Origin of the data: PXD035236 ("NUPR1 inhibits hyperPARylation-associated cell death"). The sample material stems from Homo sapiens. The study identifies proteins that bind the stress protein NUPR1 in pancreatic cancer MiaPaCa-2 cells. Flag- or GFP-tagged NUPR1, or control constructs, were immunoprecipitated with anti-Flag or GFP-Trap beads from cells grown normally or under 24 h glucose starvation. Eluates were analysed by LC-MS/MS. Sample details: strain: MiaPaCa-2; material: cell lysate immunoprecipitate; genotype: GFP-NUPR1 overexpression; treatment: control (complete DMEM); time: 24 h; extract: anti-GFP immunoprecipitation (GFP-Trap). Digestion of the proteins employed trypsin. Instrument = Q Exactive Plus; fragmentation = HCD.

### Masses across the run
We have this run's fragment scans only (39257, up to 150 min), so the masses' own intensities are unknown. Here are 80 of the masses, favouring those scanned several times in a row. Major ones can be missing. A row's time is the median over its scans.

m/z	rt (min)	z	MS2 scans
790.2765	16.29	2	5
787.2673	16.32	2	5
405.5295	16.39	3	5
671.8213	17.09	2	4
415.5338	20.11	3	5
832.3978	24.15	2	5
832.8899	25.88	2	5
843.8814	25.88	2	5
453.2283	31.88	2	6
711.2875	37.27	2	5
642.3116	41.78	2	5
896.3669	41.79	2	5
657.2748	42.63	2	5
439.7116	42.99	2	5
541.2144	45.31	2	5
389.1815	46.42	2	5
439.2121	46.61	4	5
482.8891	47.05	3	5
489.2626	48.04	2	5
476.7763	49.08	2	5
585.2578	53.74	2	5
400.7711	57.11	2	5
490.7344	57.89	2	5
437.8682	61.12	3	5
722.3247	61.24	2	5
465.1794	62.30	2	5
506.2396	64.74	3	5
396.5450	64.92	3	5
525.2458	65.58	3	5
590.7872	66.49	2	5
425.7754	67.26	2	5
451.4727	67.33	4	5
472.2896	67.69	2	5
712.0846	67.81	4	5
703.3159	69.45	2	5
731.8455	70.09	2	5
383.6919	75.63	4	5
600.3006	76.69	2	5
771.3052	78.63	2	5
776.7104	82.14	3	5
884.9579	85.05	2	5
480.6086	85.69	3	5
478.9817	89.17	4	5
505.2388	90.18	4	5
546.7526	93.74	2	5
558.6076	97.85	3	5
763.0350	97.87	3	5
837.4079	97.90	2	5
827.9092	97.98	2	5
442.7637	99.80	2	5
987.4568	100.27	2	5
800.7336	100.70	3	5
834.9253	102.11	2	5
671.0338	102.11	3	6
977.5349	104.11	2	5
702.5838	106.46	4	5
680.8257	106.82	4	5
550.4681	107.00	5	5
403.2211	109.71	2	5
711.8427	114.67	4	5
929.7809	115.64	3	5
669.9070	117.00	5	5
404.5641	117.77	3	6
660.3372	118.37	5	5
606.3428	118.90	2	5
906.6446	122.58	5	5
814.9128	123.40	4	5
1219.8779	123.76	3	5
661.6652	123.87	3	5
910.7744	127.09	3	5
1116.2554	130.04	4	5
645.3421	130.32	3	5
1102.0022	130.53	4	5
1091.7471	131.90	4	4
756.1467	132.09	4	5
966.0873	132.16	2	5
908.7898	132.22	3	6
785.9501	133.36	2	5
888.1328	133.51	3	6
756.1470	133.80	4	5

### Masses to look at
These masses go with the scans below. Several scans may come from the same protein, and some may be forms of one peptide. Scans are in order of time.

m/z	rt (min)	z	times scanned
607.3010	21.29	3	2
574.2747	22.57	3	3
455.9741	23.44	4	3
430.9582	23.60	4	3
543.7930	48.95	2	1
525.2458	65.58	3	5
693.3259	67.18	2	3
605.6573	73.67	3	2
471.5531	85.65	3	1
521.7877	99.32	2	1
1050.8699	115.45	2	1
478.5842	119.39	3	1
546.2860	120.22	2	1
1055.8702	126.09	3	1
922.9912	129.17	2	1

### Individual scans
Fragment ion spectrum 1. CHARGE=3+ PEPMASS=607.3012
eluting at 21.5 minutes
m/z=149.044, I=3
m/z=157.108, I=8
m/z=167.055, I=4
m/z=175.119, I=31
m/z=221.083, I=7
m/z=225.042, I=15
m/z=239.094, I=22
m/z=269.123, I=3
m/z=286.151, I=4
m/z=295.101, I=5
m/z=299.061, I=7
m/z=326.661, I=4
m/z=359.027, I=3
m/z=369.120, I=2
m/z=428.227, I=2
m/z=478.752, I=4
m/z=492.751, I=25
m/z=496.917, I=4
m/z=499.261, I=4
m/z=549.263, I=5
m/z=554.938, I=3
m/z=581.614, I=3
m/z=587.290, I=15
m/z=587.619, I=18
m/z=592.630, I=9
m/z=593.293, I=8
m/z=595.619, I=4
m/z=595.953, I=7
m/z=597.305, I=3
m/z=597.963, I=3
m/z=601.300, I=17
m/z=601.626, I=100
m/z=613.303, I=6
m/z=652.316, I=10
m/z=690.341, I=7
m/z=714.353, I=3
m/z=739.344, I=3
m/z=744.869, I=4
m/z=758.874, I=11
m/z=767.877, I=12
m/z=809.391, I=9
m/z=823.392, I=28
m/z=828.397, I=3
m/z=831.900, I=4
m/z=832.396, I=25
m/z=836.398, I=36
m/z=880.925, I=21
Fragment assignments:
  175.119 y1 +R
  652.316 y6
  326.661 y6^2+
  739.344 y7 +S
  836.398 y8 +P
  767.877 y15^2+
  832.396 y16^2+ +E
  286.151 b2 +RE
  428.227 b4 +AA
  499.261 b5 +A
  613.303 b6 +N
  714.353 b7 +T
  828.397 b8 +N
  492.751 b9^2+ +R
  690.341 b14^2+
  758.874 b15^2+ +H
  823.392 b16^2+ +E
  157.108 y1-H2O
  269.123 b2-NH3
  601.300 precursor-H2O^3+
  601.626 precursor-NH3^3+
Match: REAAANTNRPSPGGHER [99%]

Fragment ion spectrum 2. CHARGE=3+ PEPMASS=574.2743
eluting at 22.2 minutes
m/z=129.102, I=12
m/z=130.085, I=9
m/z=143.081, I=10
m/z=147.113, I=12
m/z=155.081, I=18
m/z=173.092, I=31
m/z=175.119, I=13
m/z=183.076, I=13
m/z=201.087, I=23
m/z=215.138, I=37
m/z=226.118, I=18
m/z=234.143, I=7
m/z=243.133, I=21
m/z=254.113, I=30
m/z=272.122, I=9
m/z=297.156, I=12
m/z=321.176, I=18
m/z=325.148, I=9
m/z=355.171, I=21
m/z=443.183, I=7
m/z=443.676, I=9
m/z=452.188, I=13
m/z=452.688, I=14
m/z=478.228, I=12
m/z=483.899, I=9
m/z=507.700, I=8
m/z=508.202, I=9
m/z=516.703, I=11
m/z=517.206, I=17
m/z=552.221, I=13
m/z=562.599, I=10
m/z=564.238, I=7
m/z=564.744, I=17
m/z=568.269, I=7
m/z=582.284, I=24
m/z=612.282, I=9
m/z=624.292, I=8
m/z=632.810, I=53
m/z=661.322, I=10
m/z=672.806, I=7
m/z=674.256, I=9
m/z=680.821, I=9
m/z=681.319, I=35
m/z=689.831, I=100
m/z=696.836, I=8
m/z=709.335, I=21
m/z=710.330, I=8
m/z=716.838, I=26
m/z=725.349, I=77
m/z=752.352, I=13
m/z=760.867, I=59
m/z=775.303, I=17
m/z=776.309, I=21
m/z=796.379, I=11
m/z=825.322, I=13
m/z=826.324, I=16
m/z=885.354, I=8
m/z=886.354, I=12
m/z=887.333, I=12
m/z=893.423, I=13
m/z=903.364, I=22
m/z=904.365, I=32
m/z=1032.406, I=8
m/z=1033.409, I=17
Fragment assignments:
  175.119 y1 +R
  612.282 y5
  709.335 y6 +P
  355.171 y6^2+
  893.423 y8 +PS
  582.284 y10^2+ +NR
  632.810 y11^2+ +T
  689.831 y12^2+ +N
  725.349 y13^2+ +A
  483.899 y13^3+
  760.867 y14^2+ +A
  201.087 b2 +EA
  272.122 b3 +A
  680.821 b14^2+
  624.292 y11-NH3^2+
  681.319 y12-NH3^2+
  716.838 y13-NH3^2+
  752.352 y14-NH3^2+
  183.076 b2-H2O
  254.113 b3-H2O
  325.148 b4-H2O
  173.092 a2
  568.269 precursor-H2O^3+
  143.081 int AA
  155.081 int PG
Match: EAAANTNRPSPGGHE[+57.0215]R [60%]; else EAAANTNRPSPGGH[+57.0215]ER [15%]
Same sequence; the site is what is uncertain.

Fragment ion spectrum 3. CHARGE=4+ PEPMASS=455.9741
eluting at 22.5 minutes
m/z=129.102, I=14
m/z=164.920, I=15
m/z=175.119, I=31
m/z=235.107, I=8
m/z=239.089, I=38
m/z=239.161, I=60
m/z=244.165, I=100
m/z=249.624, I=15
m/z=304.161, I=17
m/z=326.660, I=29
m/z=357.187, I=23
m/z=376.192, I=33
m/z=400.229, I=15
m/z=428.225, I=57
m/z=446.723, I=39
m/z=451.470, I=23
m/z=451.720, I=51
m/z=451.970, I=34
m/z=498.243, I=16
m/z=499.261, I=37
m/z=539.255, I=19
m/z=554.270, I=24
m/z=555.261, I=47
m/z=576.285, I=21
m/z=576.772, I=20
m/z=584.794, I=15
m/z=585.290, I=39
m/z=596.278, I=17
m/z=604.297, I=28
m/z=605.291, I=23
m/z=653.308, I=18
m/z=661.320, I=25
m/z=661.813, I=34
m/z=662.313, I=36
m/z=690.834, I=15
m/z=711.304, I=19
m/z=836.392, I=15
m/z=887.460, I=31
Relative to scan 1, the neutral mass is about 0.99 Da heavier. Shared peaks include that scan's b4, b5, y1, y6^2+ and y8. Moved by the same mass, divided by the ion's charge: that scan's b14^2+ to 690.834.
Fragment assignments:
  175.119 y1 +R
  304.161 y2 +E
  498.243 y4 +GH
  249.624 y4^2+
  555.261 y5 +G
  326.660 y6^2+ +P
  836.392 y8 +PS
  554.270 y10^2+ +N[+0.9840]R
  661.813 y12^2+ +NT
  357.187 b3 +REA
  428.225 b4 +A
  499.261 b5 +A
  585.290 b11^2+
  690.834 b14^2+ +PGG
  596.278 b6-NH3
  576.285 b11-H2O^2+
  576.772 b11-NH3^2+
  400.229 a4
  451.470 precursor-H2O^4+
  451.720 precursor-NH3^4+
  451.970 precursor-NH3^4+ isotope
  662.313 y12^2+ isotope
Match: REAAANTN[+0.9840]RPSPGGHER [60%]; else REAAAN[+0.9840]TNRPSPGGHER [35%]
Same sequence; the site is what is uncertain.

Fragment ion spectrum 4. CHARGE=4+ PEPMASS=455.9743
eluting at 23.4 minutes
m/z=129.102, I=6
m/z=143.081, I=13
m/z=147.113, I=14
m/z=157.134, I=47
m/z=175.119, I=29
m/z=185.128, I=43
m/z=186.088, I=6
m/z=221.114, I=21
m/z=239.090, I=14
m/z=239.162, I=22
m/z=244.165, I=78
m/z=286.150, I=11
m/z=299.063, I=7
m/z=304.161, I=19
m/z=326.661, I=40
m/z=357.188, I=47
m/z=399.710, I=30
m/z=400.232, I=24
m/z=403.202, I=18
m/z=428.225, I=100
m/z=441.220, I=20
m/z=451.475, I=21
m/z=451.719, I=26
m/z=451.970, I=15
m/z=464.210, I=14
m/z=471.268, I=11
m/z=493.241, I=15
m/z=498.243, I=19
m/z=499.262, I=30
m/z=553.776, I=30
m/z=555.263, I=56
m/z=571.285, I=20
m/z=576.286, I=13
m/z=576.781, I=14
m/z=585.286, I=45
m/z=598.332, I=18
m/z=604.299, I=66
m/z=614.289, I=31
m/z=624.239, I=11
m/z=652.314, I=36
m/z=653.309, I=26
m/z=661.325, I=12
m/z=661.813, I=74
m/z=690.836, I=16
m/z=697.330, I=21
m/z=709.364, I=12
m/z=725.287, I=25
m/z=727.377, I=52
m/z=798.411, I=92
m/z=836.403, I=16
Relative to scan 1, this peptide measures about 0.99 Da heavier. Recurring here: that scan's b2, b4, b5, y1, y6, y6^2+ and y8. Shifted by that mass, divided by the ion's charge: scan 1's b6 to 614.289, b9^2+ to 493.241, b14^2+ to 690.836.
Fragment assignments:
  175.119 y1 +R
  304.161 y2 +E
  441.220 y3 +H
  221.114 y3^2+
  498.243 y4 +G
  555.263 y5 +G
  652.314 y6 +P
  326.661 y6^2+
  836.403 y8 +PS
  553.776 y10^2+ +NR
  604.299 y11^2+ +T
  403.202 y11^3+
  661.813 y12^2+ +N[+0.9840]
  697.330 y13^2+ +A
  286.150 b2 +RE
  357.188 b3 +A
  428.225 b4 +A
  499.262 b5 +A
  614.289 b6 +N[+0.9840]
  493.241 b9^2+ +TNR
  585.286 b11^2+ +PS
  690.836 b14^2+ +PGG
  576.286 b11-H2O^2+
  400.232 a4
  471.268 a5
  451.475 precursor-H2O^4+
  451.719 precursor-NH3^4+
  143.081 int AA
  451.970 precursor-NH3^4+ isotope
Match: REAAAN[+0.9840]TNRPSPGGHER [99%]

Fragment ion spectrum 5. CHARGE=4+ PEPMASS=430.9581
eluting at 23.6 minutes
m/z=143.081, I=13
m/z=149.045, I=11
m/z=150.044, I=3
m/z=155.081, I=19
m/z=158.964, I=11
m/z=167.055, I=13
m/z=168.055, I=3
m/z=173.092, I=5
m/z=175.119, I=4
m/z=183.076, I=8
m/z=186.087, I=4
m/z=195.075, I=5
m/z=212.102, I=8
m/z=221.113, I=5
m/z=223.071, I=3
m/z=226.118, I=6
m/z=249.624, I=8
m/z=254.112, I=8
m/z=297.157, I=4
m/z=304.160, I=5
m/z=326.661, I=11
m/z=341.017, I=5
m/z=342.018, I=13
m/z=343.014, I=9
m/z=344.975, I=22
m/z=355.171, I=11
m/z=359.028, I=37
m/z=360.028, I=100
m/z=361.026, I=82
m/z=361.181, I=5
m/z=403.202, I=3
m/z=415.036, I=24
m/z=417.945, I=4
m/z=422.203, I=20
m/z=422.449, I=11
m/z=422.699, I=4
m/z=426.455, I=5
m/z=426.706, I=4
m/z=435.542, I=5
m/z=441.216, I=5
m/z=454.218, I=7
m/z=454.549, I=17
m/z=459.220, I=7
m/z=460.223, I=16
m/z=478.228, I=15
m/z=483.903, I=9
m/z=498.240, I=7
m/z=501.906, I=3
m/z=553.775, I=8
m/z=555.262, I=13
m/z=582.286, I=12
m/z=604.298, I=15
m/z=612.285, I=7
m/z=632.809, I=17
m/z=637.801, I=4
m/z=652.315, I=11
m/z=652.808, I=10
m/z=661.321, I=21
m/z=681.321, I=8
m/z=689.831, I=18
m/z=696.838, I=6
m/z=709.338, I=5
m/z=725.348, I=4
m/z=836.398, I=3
Fragment assignments: no ion series assigned
Match: unassigned

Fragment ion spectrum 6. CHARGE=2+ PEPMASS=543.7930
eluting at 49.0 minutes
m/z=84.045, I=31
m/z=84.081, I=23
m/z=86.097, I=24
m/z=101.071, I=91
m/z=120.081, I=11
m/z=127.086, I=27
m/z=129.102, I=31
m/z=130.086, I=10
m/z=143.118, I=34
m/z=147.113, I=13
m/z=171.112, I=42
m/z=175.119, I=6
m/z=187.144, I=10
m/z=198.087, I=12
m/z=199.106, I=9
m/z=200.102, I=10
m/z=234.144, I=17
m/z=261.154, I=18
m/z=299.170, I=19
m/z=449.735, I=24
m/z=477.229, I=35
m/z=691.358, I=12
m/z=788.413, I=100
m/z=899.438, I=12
Fragment assignments:
  147.113 y1 +K
  261.154 y2 +N
  477.229 y4 +TD
  691.358 y6 +TI
  788.413 y7 +P
  171.112 b2 +VA
  299.170 b3 +Q
  129.102 y1-H2O
  130.086 y1-NH3
  899.438 y8-NH3
  449.735 y8-H2O^2+
  143.118 a2
  199.106 int PT
  200.102 int AQ
  84.045 immonium Q-NH3
  84.081 immonium K-NH3
  86.097 immonium L/I
  101.071 immonium Q
Match: VAQPTITDNK [99%]

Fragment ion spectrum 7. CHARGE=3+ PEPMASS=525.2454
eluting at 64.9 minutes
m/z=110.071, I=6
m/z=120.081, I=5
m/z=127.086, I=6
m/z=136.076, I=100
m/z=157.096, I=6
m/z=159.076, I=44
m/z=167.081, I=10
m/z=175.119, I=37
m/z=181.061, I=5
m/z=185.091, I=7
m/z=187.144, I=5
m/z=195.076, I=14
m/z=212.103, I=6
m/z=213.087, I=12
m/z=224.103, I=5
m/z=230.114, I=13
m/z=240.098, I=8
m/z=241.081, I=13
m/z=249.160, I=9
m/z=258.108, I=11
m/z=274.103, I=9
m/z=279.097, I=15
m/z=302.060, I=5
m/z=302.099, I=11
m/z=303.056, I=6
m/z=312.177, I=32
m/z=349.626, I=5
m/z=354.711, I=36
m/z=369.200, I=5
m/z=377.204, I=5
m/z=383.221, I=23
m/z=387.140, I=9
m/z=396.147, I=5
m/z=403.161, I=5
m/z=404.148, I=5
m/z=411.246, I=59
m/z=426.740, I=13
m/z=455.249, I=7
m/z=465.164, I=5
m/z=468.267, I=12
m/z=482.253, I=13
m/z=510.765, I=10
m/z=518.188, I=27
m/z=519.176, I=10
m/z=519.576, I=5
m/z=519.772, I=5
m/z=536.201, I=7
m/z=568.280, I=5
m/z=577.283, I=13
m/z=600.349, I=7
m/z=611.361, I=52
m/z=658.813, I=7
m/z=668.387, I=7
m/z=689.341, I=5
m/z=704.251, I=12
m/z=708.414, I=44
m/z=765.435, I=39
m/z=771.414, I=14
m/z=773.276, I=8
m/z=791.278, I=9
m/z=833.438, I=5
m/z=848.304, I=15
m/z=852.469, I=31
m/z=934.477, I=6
Fragment assignments:
  175.119 y1 +R
  312.177 y2 +H
  411.246 y3 +V
  611.361 y5 +SI
  708.414 y6 +P
  354.711 y6^2+
  765.435 y7 +G
  383.221 y7^2+
  852.469 y8 +S
  426.740 y8^2+
  519.772 y9^2+ +E[+57.0215]
  577.283 y10^2+ +D
  658.813 y11^2+ +Y
  258.108 b2 +QE
  536.201 b4 +YD
  510.765 y9-H2O^2+
  568.280 y10-H2O^2+
  240.098 b2-H2O
  241.081 b2-NH3
  403.161 b3-H2O
  404.148 b3-NH3
  518.188 b4-H2O
  519.176 b4-NH3
  704.251 b5-H2O
  791.278 b6-H2O
  848.304 b7-H2O
  230.114 a2
  157.096 int PS-CO
  167.081 int PS-H2O
  185.091 int PS
  274.103 int E[+57.0215]S
  279.097 int YD
  302.099 int DE[+57.0215]
  465.164 int YDE[+57.0215]
  110.071 immonium H
  136.076 immonium Y
Match: QEYDE[+57.0215]SGPSIVHR [90%]

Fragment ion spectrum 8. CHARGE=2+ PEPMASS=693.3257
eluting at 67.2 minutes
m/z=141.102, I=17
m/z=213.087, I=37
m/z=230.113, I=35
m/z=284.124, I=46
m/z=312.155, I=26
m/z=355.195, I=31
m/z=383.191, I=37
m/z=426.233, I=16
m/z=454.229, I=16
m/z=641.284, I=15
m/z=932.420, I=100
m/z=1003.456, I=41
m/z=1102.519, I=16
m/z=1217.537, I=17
Fragment assignments:
  932.420 y8
  1003.456 y9 +A
  1102.519 y10 +V
  284.124 b3 +APD
  383.191 b4 +V
  454.229 b5 +A
  141.102 a2
  355.195 a4
  426.233 a5
  213.087 int PD
  312.155 int PDV
Match: APDVAPEEVDESK [90%]

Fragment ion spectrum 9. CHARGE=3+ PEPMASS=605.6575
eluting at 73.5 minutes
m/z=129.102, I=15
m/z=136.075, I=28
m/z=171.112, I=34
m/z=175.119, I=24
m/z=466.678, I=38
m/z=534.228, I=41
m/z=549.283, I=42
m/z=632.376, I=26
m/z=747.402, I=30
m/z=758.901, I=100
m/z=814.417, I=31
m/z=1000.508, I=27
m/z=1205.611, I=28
Fragment assignments:
  175.119 y1 +R
  632.376 y6
  747.402 y7 +D
  1205.611 y11
  758.901 y14^2+ +PTI
  171.112 b2 +VA
  814.417 y15-NH3^2+
Match: VAQPTITDNKDGTVTVR [90%]

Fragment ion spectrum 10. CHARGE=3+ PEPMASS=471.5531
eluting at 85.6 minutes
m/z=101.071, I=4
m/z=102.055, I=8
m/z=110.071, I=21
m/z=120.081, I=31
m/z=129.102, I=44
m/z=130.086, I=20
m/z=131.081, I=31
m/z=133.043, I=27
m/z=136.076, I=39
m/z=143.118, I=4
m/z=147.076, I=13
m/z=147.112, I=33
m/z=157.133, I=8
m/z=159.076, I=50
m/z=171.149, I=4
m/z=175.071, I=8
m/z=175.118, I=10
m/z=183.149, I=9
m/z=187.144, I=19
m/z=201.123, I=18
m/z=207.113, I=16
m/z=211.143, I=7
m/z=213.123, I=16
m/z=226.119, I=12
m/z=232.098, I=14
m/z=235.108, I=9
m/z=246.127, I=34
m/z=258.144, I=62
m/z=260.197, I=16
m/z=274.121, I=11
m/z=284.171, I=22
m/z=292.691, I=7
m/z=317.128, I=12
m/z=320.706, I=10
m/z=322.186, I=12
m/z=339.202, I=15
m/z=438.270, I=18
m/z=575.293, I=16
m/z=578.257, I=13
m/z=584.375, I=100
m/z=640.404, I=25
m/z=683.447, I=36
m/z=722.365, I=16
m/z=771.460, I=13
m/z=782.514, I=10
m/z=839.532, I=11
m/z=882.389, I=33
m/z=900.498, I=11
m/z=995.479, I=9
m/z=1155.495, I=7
Fragment assignments:
  147.112 y1 +K
  284.171 y2 +H
  575.293 y4 +YQ
  722.365 y5 +F
  882.389 y6 +C[+57.0215]
  995.479 y7 +I
  1155.495 y8 +C[+57.0215]
  578.257 y8^2+
  159.076 b2 +TG
  258.144 b3 +V
  129.102 y1-H2O
  130.086 y1-NH3
  131.081 a2
  246.127 int C[+57.0215]I-CO
  274.121 int C[+57.0215]I
  317.128 int GVC[+57.0215]
  101.071 immonium Q
  110.071 immonium H
  120.081 immonium F
  133.043 immonium C(cam)
  136.076 immonium Y
Match: TGVC[+57.0215]IC[+57.0215]FYQHK [99%]

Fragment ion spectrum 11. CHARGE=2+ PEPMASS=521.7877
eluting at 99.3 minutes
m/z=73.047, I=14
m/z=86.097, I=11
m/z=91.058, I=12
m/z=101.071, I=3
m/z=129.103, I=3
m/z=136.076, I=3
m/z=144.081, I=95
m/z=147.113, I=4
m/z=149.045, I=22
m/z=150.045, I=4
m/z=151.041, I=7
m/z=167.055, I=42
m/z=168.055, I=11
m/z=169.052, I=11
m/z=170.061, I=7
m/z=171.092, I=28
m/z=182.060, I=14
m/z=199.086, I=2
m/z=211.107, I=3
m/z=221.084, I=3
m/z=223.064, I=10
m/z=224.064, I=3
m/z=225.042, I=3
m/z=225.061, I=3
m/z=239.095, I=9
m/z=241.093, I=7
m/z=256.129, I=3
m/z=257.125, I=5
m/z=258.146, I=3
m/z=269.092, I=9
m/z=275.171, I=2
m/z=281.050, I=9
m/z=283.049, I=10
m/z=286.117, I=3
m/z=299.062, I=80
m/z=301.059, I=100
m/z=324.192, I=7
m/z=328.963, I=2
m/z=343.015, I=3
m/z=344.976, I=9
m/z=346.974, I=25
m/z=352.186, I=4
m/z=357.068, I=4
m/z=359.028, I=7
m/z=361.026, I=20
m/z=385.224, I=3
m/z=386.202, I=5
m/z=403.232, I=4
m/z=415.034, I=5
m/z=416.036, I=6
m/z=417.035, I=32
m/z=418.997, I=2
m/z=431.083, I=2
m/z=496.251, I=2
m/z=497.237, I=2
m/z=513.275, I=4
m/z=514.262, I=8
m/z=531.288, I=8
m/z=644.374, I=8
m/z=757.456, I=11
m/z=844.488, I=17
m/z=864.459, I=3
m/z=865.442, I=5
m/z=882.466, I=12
Fragment assignments:
  147.113 y1 +K
  275.171 y2 +Q
  403.232 y3 +Q
  531.288 y4 +Q
  644.374 y5 +L
  129.103 y1-H2O
  258.146 y2-NH3
  386.202 y3-NH3
  514.262 y4-NH3
  513.275 precursor-NH3^2+
  86.097 immonium L/I
  101.071 immonium Q
Match: NGVQLQQQK [90%]

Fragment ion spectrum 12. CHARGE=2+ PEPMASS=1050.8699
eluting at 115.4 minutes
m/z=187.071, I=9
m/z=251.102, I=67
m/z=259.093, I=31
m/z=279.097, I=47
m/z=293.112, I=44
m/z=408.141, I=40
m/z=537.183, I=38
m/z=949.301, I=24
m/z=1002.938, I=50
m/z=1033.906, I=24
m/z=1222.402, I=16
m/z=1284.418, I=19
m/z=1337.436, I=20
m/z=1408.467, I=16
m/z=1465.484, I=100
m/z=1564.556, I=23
Fragment assignments:
  949.301 y8
  1222.402 y11 +SAD
  1337.436 y12 +D
  1408.467 y13 +A
  1465.484 y14 +G
  1564.556 y15 +V
  279.097 b2 +DY
  408.141 b3 +E
  537.183 b4 +E
  293.112 y2-H2O
  251.102 a2
  187.071 int AD
  259.093 int EE
Match: DYEEVGADSADGEDEGEEY + a sodium ion in place of a proton (+21.982 Da) (site open) [40%]

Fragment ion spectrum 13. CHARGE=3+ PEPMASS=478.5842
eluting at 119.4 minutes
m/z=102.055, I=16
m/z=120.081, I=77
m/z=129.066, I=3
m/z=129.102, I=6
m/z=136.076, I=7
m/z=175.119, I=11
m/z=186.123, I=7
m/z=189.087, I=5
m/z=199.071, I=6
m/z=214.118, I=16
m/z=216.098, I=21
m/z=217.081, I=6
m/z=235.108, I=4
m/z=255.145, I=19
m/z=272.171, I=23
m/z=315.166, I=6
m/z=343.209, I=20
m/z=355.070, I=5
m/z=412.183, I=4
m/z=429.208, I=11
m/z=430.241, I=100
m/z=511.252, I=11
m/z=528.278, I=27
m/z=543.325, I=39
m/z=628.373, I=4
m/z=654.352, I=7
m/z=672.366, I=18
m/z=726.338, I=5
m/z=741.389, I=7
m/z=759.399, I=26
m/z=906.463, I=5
Fragment assignments:
  175.119 y1 +R
  272.171 y2 +P
  343.209 y3 +A
  430.241 y4 +S
  543.325 y5 +L
  672.366 y6 +E
  759.399 y7 +S
  906.463 y8 +F
  216.098 b2 +TN
  315.166 b3 +V
  429.208 b4 +N
  528.278 b5 +V
  255.145 y2-NH3
  654.352 y6-H2O
  741.389 y7-H2O
  199.071 b2-NH3
  412.183 b4-NH3
  511.252 b5-NH3
  186.123 int NV-CO
  189.087 int SE-CO
  214.118 int NV
  217.081 int SE
  235.108 int FS
  102.055 immonium E
  120.081 immonium F
Match: TNVNVFSELSAPR [99%]

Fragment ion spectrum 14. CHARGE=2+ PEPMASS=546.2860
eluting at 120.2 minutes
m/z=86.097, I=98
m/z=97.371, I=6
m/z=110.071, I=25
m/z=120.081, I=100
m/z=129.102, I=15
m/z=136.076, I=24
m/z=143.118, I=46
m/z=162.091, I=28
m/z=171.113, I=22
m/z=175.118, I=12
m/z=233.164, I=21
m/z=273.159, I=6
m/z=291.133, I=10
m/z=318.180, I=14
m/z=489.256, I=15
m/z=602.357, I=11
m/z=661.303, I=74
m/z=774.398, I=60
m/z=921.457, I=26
Fragment assignments:
  175.118 y1 +R
  489.256 y3 +QW
  661.303 y5 +GD
  921.457 y7 +FL
  171.113 b2 +GI
  318.180 b3 +F
  143.118 a2
  86.097 immonium L/I
  120.081 immonium F
Match: GIFLGDQWR [99%]

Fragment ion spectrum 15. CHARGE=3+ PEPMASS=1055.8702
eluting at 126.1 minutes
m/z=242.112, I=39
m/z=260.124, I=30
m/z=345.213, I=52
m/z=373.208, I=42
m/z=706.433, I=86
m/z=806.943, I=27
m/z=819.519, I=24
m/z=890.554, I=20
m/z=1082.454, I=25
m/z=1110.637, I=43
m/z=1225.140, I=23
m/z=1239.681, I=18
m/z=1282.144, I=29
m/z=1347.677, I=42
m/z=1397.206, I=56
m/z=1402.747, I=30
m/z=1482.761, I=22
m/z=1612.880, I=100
Fragment assignments:
  706.433 y6
  819.519 y7 +L
  890.554 y8 +A
  1110.637 y10 +GY
  1239.681 y11 +E
  1402.747 y12 +Y
  1612.880 y14 +PI
  806.943 y14^2+
  1282.144 y24^2+
  1347.677 y25^2+ +M
  1397.206 y26^2+ +V
  260.124 b3 +TTG
  373.208 b4 +I
  242.112 b3-H2O
  345.213 a4
Match: TTGIVMD[-18.0106]SGDGVTHTVPIYEGYALPHAILR [15%]; else TTGIVMDSGD[-18.0106]GVTHTVPIYEGYALPHAILR [15%]; else TTGIVMDS[-18.0106]GDGVTHTVPIYEGYALPHAILR [5%]
Same sequence; the site is what is uncertain.

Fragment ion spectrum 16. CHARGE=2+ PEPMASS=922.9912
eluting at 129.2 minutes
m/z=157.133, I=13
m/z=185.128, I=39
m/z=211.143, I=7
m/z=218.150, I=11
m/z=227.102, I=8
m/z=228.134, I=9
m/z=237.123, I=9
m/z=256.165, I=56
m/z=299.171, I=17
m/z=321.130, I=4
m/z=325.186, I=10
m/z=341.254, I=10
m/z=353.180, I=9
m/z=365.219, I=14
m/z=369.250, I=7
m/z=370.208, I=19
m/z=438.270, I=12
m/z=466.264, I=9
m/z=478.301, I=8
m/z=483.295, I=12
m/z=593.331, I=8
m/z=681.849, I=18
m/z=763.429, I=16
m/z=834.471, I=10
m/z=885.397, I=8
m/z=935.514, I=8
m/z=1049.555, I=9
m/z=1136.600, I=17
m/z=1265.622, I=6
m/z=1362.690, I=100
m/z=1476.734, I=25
Fragment assignments:
  218.150 y2 +AK
  365.219 y3 +F
  478.301 y4 +I
  593.331 y5 +D
  763.429 y7 +GL
  834.471 y8 +A
  935.514 y9 +T
  1049.555 y10 +N
  1136.600 y11 +S
  1265.622 y12 +E
  1362.690 y13 +P
  681.849 y13^2+
  1476.734 y14 +N
  185.128 b2 +LA
  256.165 b3 +A
  369.250 b4 +L
  483.295 b5 +N
  466.264 b5-NH3
  157.133 a2
  341.254 a4
  227.102 int PE
  228.134 int LN
  299.171 int ALN
  325.186 int LNP
  370.208 int AALN
Match: LAALNPESNTAGLDIFAK [99%]

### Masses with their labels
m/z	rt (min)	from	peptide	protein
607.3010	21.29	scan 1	REAAANTNRPSPGGHER	NUPR1
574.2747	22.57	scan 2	EAAANTNRPSPGGHE[+57.0215]R (uncertain)	NUPR1, if the peptide is right
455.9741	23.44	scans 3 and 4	REAAAN[+0.9840]TNRPSPGGHER	NUPR1
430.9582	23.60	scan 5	unassigned	-
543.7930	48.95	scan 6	VAQPTITDNK	FLNA
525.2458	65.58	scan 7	QEYDE[+57.0215]SGPSIVHR	ACTB (or a close relative)
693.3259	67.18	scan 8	APDVAPEEVDESK	PPP1R9B
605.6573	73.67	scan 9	VAQPTITDNKDGTVTVR	FLNA
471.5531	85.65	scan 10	TGVC[+57.0215]IC[+57.0215]FYQHK	DDX21
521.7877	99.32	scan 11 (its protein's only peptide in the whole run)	NGVQLQQQK	SYNC (rests on one peptide)
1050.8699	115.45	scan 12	DYEEVGADSADGEDEGEEY + a sodium ion in place of a proton (+21.982 Da) (site open) (only a guess)	TUBA1C, if the peptide is right
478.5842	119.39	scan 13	TNVNVFSELSAPR	GPRC5A
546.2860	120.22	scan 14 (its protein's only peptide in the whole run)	GIFLGDQWR	PUM1 (rests on one peptide)
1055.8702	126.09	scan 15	TTGIVMD[-18.0106]SGDGVTHTVPIYEGYALPHAILR (only a guess)	ACTB (or a close relative), if the peptide is right
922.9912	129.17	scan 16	LAALNPESNTAGLDIFAK	CLIC1

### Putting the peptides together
- Scans 6 and 9: 2 peptides of Filamin-A (FLNA, P21333). These scans cover residues 1815-1831 of its 2647 residues.